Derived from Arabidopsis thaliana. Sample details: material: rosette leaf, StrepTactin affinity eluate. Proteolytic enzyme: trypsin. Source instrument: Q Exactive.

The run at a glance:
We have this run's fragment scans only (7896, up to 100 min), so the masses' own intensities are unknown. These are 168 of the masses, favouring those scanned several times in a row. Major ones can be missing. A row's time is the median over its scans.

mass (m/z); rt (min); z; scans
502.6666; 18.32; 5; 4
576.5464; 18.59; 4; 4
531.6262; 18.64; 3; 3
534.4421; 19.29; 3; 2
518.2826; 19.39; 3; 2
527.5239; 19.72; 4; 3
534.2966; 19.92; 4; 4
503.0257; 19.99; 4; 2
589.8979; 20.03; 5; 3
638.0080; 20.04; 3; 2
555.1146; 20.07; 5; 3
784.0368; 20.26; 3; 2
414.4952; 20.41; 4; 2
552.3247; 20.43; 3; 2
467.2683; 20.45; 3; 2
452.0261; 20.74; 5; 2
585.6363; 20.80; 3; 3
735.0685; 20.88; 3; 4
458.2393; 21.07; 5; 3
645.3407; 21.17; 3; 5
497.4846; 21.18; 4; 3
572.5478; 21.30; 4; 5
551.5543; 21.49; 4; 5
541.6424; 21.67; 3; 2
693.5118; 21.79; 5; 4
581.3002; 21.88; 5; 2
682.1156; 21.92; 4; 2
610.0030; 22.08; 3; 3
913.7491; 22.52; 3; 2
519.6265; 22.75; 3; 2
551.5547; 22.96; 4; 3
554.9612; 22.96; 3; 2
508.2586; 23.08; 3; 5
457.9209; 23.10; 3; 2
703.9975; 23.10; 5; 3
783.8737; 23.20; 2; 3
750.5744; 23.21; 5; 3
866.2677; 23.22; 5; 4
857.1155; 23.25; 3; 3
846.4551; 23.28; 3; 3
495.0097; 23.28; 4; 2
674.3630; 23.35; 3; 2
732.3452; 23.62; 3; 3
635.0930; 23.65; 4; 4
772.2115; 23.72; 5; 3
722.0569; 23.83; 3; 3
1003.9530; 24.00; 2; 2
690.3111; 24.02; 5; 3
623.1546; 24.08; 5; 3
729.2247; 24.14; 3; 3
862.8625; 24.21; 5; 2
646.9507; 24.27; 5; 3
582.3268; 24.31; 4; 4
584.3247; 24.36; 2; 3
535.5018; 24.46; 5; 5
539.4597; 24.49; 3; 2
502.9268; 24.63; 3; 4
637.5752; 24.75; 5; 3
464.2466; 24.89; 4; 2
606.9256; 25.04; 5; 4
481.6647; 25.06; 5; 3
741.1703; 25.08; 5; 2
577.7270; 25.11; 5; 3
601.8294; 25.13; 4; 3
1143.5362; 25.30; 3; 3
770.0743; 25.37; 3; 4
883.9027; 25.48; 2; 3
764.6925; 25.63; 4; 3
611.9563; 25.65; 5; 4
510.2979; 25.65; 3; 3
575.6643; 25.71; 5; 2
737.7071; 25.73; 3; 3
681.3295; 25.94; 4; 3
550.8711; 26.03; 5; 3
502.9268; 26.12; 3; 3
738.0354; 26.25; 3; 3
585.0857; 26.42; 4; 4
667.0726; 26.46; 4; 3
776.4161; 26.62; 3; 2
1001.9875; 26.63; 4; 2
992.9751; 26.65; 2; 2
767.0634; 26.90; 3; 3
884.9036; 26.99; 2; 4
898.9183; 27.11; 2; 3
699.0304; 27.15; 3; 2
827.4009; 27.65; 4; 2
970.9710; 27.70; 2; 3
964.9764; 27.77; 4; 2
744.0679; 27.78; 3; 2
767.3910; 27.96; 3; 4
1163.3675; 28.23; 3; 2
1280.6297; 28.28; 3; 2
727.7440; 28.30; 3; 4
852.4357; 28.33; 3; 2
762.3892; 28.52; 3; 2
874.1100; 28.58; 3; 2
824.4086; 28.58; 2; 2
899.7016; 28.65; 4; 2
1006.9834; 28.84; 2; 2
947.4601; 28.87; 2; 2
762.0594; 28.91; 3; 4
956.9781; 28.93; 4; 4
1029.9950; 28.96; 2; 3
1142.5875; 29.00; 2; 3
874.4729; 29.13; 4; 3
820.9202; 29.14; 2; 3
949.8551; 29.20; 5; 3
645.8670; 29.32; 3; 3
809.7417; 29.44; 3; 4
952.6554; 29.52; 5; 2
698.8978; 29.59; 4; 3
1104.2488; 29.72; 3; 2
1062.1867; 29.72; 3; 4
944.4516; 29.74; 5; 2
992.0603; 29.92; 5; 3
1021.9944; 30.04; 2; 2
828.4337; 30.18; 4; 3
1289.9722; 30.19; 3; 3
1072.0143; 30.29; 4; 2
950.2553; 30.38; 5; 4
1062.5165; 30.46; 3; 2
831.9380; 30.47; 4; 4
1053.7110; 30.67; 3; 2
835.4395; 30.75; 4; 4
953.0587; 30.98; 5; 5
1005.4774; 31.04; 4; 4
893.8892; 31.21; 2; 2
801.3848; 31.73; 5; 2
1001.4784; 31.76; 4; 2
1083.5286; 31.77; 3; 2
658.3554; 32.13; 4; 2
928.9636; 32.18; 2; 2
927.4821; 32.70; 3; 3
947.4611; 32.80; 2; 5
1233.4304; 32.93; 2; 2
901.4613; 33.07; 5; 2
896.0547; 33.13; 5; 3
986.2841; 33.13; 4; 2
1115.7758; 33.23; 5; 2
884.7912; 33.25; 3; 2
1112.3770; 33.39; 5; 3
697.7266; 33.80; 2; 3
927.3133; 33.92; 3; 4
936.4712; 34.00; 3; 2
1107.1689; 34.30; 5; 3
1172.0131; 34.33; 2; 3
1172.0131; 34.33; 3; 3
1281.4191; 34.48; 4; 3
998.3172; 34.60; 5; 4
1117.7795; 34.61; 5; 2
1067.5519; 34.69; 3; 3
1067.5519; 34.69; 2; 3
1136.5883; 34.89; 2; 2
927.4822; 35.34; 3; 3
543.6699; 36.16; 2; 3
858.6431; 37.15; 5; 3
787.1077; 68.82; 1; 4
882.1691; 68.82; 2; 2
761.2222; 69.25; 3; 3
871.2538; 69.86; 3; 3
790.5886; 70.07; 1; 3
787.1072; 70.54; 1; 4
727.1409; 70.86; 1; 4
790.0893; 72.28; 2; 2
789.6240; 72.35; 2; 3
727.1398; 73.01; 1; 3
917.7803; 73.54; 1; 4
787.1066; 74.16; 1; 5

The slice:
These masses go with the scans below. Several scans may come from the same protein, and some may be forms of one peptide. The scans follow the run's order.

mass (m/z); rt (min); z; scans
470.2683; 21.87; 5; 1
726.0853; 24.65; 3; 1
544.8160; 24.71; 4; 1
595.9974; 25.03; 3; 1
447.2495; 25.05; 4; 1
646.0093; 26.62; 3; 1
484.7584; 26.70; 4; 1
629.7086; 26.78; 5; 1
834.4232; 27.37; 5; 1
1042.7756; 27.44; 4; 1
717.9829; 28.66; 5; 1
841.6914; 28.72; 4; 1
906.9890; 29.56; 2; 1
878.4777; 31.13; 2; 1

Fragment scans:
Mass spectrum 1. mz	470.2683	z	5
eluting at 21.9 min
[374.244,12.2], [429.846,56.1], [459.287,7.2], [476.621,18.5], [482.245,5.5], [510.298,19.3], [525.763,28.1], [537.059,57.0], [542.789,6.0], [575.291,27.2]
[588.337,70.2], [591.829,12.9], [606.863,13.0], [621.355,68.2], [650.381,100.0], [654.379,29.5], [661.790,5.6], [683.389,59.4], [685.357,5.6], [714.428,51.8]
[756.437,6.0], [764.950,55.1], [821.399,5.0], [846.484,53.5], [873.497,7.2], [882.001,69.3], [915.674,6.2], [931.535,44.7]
Interpreted peaks:
ion	m/z
y(13) 3+	476.62
y(14) 3+	510.30
y(16) 3+	588.34
y(11) 2+	606.86
y(17) 3+	621.36
y(12) 2+	650.38
y(18) 3+	654.38
y(19) 3+	683.39
y(13) 2+	714.43
y(14)-NH3 2+	756.44
y(14) 2+	764.95
y(15) 2+	846.48
y(16)-NH3 2+	873.50
y(16) 2+	882.00
y(17) 2+	931.54
Peptide: TTPSVVAYTKSGDRLVGQIAKR
Match confidence: 0.90
Protein: Heat shock 70 kDa protein 6, chloroplastic (HSP70-6, Q9STW6)

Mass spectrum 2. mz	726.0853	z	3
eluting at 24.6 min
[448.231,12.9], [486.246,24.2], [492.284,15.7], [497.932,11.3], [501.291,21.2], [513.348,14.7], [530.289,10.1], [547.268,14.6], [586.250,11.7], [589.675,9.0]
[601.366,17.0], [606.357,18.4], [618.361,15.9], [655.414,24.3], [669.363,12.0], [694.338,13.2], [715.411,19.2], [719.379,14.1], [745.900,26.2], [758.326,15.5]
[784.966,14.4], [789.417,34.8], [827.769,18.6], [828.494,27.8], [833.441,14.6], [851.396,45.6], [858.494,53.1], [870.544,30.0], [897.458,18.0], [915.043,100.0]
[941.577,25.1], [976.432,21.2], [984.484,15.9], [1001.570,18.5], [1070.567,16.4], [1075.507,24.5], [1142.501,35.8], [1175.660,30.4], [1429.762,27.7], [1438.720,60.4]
Interpreted peaks:
ion	m/z
b(10)-H2O 2+	492.28
b(10) 2+	501.29
b(5)	513.35
b(12) 2+	606.36
b(7)	655.41
internal-PIKTQF	715.41
b(15) 2+	784.97
b(16) 2+	858.49
b(9)	870.54
b(17) 2+	915.04
b(10)	1001.57
y(10)	1175.66
Peptide: KAISIAASKMPIKTQFIISE
Match confidence: 0.90
Protein: Large ribosomal subunit protein uL16c (rpl16, P56793)

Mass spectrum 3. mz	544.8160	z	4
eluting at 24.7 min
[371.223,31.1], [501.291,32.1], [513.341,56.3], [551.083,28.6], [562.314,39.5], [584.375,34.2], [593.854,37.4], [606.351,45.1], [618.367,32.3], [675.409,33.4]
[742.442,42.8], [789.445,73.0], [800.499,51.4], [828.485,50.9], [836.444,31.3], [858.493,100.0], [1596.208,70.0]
The same neutral mass as scan 2, at another charge and at about the same time. Shared peaks include that scan's b(5), b(10) 2+ and b(16) 2+.
Interpreted peaks:
ion	m/z
b(10) 2+	501.29
b(5)	513.34
b(6)	584.38
b(8)	742.44
b(16) 2+	858.49
Peptide: KAISIAASKMPIKTQFIISE
Match confidence: 0.90
Protein: Large ribosomal subunit protein uL16c (rpl16, P56793)

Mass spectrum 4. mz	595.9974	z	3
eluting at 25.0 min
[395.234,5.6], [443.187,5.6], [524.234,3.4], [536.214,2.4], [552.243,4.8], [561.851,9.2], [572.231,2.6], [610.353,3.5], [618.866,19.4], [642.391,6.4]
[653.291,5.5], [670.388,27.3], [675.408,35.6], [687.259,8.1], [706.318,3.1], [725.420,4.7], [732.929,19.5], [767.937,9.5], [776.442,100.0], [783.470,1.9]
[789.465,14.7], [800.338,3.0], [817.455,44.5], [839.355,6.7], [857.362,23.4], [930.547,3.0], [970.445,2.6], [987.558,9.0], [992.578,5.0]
Interpreted peaks:
ion	m/z
y(9) 2+	561.85
y(10)-NH3 2+	610.35
y(10) 2+	618.87
y(11) 2+	675.41
y(5)-NH3	725.42
y(12) 2+	732.93
y(13)-NH3 2+	767.94
y(13) 2+	776.44
y(8)-NH3	992.58
Peptide: SFSDLNLGPIPKRWR
Match confidence: 0.90
Protein: Subtilisin-like protease SBT1.6 (SBT1.6, O49607)

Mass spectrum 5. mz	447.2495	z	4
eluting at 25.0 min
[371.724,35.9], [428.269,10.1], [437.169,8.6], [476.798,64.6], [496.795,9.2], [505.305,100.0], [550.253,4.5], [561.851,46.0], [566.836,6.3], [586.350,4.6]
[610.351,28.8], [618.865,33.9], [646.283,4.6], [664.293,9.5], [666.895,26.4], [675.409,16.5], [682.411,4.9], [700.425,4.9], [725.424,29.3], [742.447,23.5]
Same neutral mass as scan 4, in a different charge state and at about the same time. The peaks in common include that scan's y(9) 2+, y(10) 2+ and y(11) 2+.
Interpreted peaks:
ion	m/z
y(5) 2+	371.72
y(6) 2+	428.27
b(4)	437.17
y(7) 2+	476.80
y(8)-NH3 2+	496.80
y(8) 2+	505.31
b(5)	550.25
y(9) 2+	561.85
y(10)-NH3 2+	610.35
y(10) 2+	618.87
b(6)-H2O	646.28
b(6)	664.29
y(11)-NH3 2+	666.90
y(11) 2+	675.41
y(5)-NH3	725.42
y(5)	742.45
Peptide: SFSDLNLGPIPKRWR
Match confidence: 0.99
Protein: Subtilisin-like protease SBT1.6 (SBT1.6, O49607)

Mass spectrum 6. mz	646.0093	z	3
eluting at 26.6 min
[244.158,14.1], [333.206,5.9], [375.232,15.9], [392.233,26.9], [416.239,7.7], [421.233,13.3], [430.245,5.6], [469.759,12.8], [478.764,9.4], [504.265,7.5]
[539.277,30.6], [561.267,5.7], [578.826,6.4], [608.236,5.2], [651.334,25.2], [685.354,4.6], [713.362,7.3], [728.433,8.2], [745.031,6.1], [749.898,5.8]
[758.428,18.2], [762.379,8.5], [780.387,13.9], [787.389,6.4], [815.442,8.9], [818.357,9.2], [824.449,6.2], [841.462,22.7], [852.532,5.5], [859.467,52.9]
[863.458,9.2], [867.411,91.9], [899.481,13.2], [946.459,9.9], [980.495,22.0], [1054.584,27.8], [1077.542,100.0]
Interpreted peaks:
ion	m/z
b(8)-H2O 2+	421.23
b(8) 2+	430.25
b(9)-H2O 2+	469.76
b(9) 2+	478.76
y(4)	504.27
y(9) 2+	539.28
b(11) 2+	578.83
y(5)	651.33
b(7)	758.43
y(6)-H2O	762.38
y(6)	780.39
b(8)-H2O	841.46
b(8)	859.47
y(7)	867.41
y(8)	980.50
y(9)	1077.54
Peptide: KGLKEAMTPLSEFEDKL
Match confidence: 0.90
Protein: Elongation factor 2 (LOS1, Q9ASR1)

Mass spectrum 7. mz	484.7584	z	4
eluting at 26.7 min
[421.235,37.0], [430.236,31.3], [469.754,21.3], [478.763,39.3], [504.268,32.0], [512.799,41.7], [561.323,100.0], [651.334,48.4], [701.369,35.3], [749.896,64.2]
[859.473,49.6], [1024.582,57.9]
Same neutral mass as scan 6, at another charge and at about the same time. Shared peaks include scan 6's b(8), b(8) 2+, b(9) 2+, y(4) and y(5).
Interpreted peaks:
ion	m/z
b(8)-H2O 2+	421.24
b(8) 2+	430.24
b(9)-H2O 2+	469.75
b(9) 2+	478.76
y(4)	504.27
y(5)	651.33
b(8)	859.47
Peptide: KGLKEAMTPLSEFEDKL
Match confidence: 0.90
Protein: Elongation factor 2 (LOS1, Q9ASR1)

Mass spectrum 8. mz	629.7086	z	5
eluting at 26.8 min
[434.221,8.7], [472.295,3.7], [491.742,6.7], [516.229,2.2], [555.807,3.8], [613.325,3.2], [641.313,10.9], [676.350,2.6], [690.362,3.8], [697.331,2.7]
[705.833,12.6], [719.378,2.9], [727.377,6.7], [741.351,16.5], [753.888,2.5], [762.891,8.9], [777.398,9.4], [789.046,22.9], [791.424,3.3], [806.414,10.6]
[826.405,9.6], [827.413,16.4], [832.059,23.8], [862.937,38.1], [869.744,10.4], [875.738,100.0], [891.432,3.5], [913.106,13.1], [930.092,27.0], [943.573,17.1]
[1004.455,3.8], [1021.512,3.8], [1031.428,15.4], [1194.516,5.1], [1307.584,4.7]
Interpreted peaks:
ion	m/z
y(10) 2+	555.81
y(11) 2+	613.33
y(6)	727.38
y(14)-H2O 2+	753.89
y(14) 2+	762.89
y(15) 2+	827.41
y(16) 2+	862.94
y(25) 3+	913.11
b(11)	1307.58
Peptide: LYMEARPMEEGLAEAIDDGRIGPRDDPK
Match confidence: 0.90
Protein: Elongation factor 2 (LOS1, Q9ASR1)

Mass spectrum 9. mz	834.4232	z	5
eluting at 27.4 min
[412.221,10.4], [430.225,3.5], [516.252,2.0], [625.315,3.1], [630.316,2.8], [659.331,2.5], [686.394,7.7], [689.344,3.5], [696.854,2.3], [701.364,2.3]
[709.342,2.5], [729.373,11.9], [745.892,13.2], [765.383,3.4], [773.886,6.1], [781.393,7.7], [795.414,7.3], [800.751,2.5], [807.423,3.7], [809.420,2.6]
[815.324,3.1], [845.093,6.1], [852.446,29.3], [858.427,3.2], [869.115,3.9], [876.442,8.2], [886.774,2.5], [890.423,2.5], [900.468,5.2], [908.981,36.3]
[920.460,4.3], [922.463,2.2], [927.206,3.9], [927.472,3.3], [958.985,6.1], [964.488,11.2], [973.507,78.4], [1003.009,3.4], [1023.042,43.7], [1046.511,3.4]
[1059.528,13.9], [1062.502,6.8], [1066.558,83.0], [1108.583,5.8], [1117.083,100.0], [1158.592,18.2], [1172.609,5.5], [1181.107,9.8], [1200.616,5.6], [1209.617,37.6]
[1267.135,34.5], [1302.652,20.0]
Interpreted peaks:
ion	m/z
b(4)-H2O	412.22
b(4)	430.23
y(10) 2+	625.32
y(11) 2+	689.34
b(13) 2+	696.85
y(12) 2+	745.89
b(15)-H2O 2+	773.89
y(13) 2+	795.41
b(16)-H2O 2+	809.42
y(22) 3+	845.09
y(14) 2+	852.45
y(7)-NH3	890.42
y(15)-NH3 2+	900.47
y(15) 2+	908.98
y(16)-H2O 2+	964.49
y(16) 2+	973.51
y(17) 2+	1023.04
b(10)	1059.53
b(21) 2+	1062.50
y(18) 2+	1066.56
y(19)-NH3 2+	1108.58
y(19) 2+	1117.08
b(11)	1158.59
y(20)-NH3 2+	1172.61
y(20) 2+	1181.11
y(21)-H2O 2+	1200.62
y(21) 2+	1209.62
y(22) 2+	1267.14
y(23) 2+	1302.65
Peptide: NTTLPTSKSEVFSTAADGQTSVEINVLQGEREFVRDNK
Match confidence: 0.90
Protein: Heat shock 70 kDa protein 6, chloroplastic (HSP70-6, Q9STW6) (or a close relative)

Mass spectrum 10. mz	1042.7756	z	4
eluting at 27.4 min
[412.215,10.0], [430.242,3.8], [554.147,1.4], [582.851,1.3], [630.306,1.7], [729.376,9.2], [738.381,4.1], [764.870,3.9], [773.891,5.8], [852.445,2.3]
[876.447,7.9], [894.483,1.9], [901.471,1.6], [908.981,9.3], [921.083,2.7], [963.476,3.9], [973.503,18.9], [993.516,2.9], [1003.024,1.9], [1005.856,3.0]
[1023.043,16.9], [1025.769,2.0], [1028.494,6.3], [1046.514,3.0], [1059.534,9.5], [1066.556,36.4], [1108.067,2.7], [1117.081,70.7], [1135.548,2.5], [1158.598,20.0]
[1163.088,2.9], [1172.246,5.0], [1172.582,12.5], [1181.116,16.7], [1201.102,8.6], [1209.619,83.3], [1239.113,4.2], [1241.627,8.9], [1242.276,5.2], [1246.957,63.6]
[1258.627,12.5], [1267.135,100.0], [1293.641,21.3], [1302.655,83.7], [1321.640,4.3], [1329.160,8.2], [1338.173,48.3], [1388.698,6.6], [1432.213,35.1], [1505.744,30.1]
The same neutral mass as scan 9, at another charge and at about the same time. The peaks in common include that scan's y(16) 2+, y(17) 2+, y(18) 2+, y(19) 2+, y(20) 2+, y(21) 2+, y(22) 2+ and y(23) 2+.
Interpreted peaks:
ion	m/z
b(4)-H2O	412.22
internal-PTSKSE	630.31
b(15)-H2O 2+	773.89
y(14) 2+	852.45
y(15) 2+	908.98
y(16) 2+	973.50
y(17) 2+	1023.04
b(10)	1059.53
y(18) 2+	1066.56
y(19)-H2O 2+	1108.07
y(19) 2+	1117.08
b(11)	1158.60
y(20) 2+	1181.12
y(21)-NH3 2+	1201.10
y(21) 2+	1209.62
y(34) 3+	1246.96
y(22)-NH3 2+	1258.63
y(22) 2+	1267.14
y(23)-H2O 2+	1293.64
y(23) 2+	1302.66
y(24)-H2O 2+	1329.16
y(24) 2+	1338.17
y(25) 2+	1388.70
y(26) 2+	1432.21
y(27) 2+	1505.74
Peptide: NTTLPTSKSEVFSTAADGQTSVEINVLQGEREFVRDNK
Match confidence: 0.90
Protein: Heat shock 70 kDa protein 6, chloroplastic (HSP70-6, Q9STW6) (or a close relative)

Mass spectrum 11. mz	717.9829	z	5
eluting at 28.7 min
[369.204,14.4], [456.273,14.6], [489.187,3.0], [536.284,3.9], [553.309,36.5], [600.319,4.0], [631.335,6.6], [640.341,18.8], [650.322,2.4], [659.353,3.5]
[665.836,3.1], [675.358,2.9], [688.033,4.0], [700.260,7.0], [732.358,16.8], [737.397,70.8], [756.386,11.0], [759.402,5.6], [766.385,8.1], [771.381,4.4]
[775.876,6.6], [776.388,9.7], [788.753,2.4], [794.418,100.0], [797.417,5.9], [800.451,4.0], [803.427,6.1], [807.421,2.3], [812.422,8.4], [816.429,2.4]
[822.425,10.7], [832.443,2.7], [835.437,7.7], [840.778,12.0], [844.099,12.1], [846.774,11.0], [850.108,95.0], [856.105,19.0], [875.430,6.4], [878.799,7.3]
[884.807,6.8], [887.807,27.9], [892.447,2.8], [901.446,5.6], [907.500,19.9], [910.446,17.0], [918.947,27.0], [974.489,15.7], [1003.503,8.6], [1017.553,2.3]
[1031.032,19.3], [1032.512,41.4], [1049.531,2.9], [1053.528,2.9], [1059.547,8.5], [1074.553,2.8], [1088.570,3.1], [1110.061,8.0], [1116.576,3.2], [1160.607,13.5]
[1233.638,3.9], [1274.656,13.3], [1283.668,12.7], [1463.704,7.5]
Interpreted peaks:
ion	m/z
y(7) 2+	369.20
y(5)-NH3	536.28
y(5)	553.31
b(11) 2+	631.34
y(6)	640.34
b(12)-H2O 2+	665.84
b(13) 2+	732.36
y(7)	737.40
b(14) 2+	775.88
y(8)	794.42
b(22) 3+	803.43
b(23) 3+	822.43
b(24) 3+	856.11
b(17)-H2O 2+	901.45
y(9)	907.50
b(17) 2+	910.45
b(18) 2+	974.49
b(19) 2+	1031.03
b(9)	1032.51
b(20) 2+	1074.55
b(10)	1160.61
b(24)-H2O 2+	1274.66
b(24) 2+	1283.67
b(13)	1463.70
Peptide: AGDQIRDYIKTSDSPTAKISFLGTLIGPSPPSPR
Match confidence: 0.99
Protein: Subtilisin-like protease SBT1.4 (SBT1.4, Q9LVJ1)

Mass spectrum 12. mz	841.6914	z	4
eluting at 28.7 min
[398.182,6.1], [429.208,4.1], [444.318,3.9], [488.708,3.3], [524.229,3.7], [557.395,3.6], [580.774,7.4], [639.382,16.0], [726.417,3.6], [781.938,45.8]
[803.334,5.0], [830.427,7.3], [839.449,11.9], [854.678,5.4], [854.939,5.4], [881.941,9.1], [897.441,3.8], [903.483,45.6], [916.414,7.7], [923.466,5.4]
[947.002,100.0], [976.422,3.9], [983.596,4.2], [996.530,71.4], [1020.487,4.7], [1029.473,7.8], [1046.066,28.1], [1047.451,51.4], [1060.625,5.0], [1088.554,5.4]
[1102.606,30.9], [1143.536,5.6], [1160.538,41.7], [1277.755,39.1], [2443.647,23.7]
Interpreted peaks:
ion	m/z
y(4)	444.32
y(5)	557.40
y(11) 2+	639.38
y(14) 2+	781.94
y(15) 2+	839.45
y(17) 2+	903.48
y(18) 2+	947.00
b(10)	976.42
y(19) 2+	996.53
y(20) 2+	1046.07
b(11)	1047.45
y(21) 2+	1102.61
b(12)	1160.54
y(11)	1277.76
Peptide: MITGAAQMDGAILVVSGADGPMPQTKEHILLAK
Match confidence: 0.90
Protein: Elongation factor Tu, chloroplastic (TUFA, P17745)

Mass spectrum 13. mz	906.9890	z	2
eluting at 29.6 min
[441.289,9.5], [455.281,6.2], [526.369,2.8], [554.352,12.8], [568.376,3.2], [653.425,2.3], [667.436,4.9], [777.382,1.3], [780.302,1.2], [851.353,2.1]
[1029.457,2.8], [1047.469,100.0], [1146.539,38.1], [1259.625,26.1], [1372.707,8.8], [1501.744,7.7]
Interpreted peaks:
ion	m/z
b(5)	554.35
b(6)	667.44
y(6)	780.30
y(7)	851.35
y(9)-H2O	1029.46
y(9)	1047.47
y(10)	1146.54
y(11)	1259.63
y(12)	1372.71
y(13)	1501.74
Peptide: IVVELIVPVAC[Carbamidomethyl]EQGMR
Match confidence: 0.90
Protein: Elongation factor Tu, chloroplastic (TUFA, P17745)

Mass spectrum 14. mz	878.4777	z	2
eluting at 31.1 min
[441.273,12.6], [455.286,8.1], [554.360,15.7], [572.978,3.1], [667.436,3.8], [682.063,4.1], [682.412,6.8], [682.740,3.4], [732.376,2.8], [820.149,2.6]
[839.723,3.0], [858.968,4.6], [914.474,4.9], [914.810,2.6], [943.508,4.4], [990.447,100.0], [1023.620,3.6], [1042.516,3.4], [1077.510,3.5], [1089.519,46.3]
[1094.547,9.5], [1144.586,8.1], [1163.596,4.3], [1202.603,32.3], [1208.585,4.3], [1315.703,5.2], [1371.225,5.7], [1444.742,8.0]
Compared with scan 13, this peptide measures about 57.02 Da lighter. The peaks in common include scan 13's b(5) and b(6). Moved by the same mass: that scan's y(9) to 990.45, y(10) to 1089.52, y(11) to 1202.60, y(12) to 1315.70, y(13) to 1444.74.
Interpreted peaks:
ion	m/z
b(4)	441.27
internal-VELI	455.29
b(5)	554.36
b(6)	667.44
y(9)	990.45
y(10)	1089.52
y(11)	1202.60
y(12)	1315.70
y(13)	1444.74
Peptide: IVVELIVPVACEQGMR
Match confidence: 0.90
Protein: Elongation factor Tu, chloroplastic (TUFA, P17745)

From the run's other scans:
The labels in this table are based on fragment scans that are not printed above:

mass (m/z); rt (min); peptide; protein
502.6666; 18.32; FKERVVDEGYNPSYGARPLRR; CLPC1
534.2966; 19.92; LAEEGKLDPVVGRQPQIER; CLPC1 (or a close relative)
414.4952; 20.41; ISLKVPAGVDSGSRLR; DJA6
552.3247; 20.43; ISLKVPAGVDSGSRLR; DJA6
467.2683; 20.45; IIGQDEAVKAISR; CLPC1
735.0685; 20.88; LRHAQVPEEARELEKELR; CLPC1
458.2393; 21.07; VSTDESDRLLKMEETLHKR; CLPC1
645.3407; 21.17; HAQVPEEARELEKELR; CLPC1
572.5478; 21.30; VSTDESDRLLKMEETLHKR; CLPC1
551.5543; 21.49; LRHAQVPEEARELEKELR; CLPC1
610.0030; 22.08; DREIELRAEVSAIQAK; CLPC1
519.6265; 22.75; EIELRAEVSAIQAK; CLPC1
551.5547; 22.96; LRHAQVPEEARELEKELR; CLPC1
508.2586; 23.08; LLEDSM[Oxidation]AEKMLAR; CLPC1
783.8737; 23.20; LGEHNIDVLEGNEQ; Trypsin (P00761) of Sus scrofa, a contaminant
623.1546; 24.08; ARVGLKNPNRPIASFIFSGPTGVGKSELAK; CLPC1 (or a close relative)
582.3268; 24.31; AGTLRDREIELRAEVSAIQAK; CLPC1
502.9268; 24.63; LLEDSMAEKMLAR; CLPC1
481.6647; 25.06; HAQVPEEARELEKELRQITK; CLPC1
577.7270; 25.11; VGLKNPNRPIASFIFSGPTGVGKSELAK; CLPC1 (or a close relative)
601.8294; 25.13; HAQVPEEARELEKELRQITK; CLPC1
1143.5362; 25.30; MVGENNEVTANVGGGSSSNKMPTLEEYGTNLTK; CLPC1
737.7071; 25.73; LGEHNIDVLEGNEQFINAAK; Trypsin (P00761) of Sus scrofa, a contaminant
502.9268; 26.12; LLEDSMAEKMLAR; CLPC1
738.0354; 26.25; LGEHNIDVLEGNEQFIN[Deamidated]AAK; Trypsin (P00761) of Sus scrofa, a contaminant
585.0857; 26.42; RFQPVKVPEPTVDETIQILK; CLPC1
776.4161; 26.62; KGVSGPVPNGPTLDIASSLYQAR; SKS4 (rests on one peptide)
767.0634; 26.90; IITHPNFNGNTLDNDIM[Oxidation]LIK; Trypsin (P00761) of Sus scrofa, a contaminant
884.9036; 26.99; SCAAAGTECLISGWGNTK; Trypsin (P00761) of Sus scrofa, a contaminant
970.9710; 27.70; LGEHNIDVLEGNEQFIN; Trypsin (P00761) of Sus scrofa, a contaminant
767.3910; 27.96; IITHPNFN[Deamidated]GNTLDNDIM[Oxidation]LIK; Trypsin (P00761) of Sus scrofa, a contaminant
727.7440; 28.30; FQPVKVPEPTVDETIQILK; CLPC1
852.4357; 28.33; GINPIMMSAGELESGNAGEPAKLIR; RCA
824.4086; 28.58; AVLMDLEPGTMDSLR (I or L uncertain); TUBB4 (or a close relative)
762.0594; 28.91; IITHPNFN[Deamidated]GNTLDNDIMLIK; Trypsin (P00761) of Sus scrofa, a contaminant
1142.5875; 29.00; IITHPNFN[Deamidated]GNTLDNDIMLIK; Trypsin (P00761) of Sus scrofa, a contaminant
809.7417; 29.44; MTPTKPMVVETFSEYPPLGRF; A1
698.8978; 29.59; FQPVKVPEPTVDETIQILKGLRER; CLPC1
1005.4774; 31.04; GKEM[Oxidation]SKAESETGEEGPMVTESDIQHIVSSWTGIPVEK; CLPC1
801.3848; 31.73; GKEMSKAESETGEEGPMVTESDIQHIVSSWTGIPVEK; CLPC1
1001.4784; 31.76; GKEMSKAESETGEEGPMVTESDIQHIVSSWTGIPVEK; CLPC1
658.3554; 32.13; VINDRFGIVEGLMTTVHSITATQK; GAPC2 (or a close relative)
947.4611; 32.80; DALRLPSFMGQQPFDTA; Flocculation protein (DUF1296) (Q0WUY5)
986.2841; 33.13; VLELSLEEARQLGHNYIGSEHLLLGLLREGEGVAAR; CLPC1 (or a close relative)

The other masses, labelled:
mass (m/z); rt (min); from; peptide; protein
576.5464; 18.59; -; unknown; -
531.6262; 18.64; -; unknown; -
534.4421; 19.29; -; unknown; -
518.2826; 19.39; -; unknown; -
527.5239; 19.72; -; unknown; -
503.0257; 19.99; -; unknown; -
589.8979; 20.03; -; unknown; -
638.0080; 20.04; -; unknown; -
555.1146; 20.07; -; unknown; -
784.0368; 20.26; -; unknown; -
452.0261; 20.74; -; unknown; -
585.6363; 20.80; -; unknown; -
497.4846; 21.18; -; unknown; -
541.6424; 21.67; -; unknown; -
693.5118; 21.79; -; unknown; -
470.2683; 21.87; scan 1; TTPSVVAYTKSGDRLVGQIAKR; HSP70-6
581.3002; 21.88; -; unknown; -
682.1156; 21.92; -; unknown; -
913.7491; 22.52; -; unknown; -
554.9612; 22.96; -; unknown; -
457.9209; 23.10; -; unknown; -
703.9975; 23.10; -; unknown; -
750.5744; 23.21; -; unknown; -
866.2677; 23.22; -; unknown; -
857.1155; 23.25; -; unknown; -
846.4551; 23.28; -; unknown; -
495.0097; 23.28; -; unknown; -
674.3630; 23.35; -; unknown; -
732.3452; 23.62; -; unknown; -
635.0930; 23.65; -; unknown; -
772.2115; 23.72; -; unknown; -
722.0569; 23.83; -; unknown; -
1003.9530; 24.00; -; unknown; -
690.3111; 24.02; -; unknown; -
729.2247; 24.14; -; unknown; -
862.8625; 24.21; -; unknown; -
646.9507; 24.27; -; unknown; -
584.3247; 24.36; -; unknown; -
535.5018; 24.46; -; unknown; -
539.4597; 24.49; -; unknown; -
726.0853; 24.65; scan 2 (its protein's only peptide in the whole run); KAISIAASKMPIKTQFIISE; rpl16 (rests on one peptide)
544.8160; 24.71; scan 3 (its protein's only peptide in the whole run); KAISIAASKMPIKTQFIISE; rpl16 (rests on one peptide)
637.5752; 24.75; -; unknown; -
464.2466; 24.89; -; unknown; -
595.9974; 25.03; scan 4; SFSDLNLGPIPKRWR; SBT1.6
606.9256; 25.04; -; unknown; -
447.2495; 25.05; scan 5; SFSDLNLGPIPKRWR; SBT1.6
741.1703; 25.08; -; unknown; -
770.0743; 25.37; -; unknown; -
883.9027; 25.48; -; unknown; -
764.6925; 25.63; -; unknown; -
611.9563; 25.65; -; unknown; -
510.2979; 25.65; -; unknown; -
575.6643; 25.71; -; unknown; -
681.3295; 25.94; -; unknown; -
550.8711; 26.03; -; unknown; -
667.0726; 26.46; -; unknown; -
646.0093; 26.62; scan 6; KGLKEAMTPLSEFEDKL; LOS1
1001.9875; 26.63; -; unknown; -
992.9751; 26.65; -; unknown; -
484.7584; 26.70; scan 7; KGLKEAMTPLSEFEDKL; LOS1
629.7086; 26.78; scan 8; LYMEARPMEEGLAEAIDDGRIGPRDDPK; LOS1
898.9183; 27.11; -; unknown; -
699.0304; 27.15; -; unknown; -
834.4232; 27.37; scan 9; NTTLPTSKSEVFSTAADGQTSVEINVLQGEREFVRDNK; HSP70-6 (or a close relative)
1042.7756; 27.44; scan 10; NTTLPTSKSEVFSTAADGQTSVEINVLQGEREFVRDNK; HSP70-6 (or a close relative)
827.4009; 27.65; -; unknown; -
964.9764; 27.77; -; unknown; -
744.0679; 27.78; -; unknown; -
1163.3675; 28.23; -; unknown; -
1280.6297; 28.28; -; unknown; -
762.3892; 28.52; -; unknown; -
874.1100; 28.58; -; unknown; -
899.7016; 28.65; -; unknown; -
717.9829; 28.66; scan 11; AGDQIRDYIKTSDSPTAKISFLGTLIGPSPPSPR; SBT1.4
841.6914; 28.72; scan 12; MITGAAQMDGAILVVSGADGPMPQTKEHILLAK; TUFA
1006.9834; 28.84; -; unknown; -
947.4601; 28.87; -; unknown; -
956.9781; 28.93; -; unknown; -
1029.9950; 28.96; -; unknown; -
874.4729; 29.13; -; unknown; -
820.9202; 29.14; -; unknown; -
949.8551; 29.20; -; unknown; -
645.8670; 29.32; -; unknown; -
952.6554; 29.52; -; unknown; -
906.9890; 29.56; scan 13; IVVELIVPVAC[Carbamidomethyl]EQGMR; TUFA
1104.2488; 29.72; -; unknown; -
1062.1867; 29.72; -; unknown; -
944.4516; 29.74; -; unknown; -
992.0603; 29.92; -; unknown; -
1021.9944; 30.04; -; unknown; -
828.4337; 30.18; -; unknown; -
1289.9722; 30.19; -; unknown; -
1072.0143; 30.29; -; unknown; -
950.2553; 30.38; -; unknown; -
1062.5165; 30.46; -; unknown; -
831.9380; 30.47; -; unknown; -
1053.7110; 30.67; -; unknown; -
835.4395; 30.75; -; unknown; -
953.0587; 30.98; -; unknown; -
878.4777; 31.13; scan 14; IVVELIVPVACEQGMR; TUFA
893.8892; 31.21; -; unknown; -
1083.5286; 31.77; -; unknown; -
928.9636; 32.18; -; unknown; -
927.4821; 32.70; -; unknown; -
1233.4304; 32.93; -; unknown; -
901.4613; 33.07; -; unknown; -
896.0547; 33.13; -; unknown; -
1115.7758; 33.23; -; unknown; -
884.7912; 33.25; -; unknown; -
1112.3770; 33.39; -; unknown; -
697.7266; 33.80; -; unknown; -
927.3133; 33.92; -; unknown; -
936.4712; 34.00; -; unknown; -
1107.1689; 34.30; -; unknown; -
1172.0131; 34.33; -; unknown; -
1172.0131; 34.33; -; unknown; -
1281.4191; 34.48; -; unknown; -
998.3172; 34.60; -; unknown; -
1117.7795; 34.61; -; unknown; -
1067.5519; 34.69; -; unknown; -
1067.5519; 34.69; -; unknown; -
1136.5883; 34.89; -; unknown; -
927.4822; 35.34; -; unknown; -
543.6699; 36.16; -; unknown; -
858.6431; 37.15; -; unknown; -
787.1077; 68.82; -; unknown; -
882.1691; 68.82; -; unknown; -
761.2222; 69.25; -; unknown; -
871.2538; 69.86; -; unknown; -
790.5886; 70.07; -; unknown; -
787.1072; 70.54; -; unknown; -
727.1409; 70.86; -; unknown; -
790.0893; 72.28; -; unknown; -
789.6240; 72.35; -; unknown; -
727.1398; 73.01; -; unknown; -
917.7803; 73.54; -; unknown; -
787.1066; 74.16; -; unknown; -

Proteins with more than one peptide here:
- Scans 1, 9 and 10: 2 peptides of Heat shock 70 kDa protein 6, chloroplastic (HSP70-6, Q9STW6). These scans cover residues 111-132 and 486-523 of its 718 residues. 1 of the peptides could also come from a close relative.
- Scans 6, 7 and 8: 2 peptides of Elongation factor 2 (LOS1, Q9ASR1). These scans cover residues 587-614 and 827-843 of its 843 residues.
- Scans 12, 13 and 14: 2 peptides of Elongation factor Tu, chloroplastic (TUFA, P17745). These scans cover residues 159-191 and 441-456 of its 476 residues.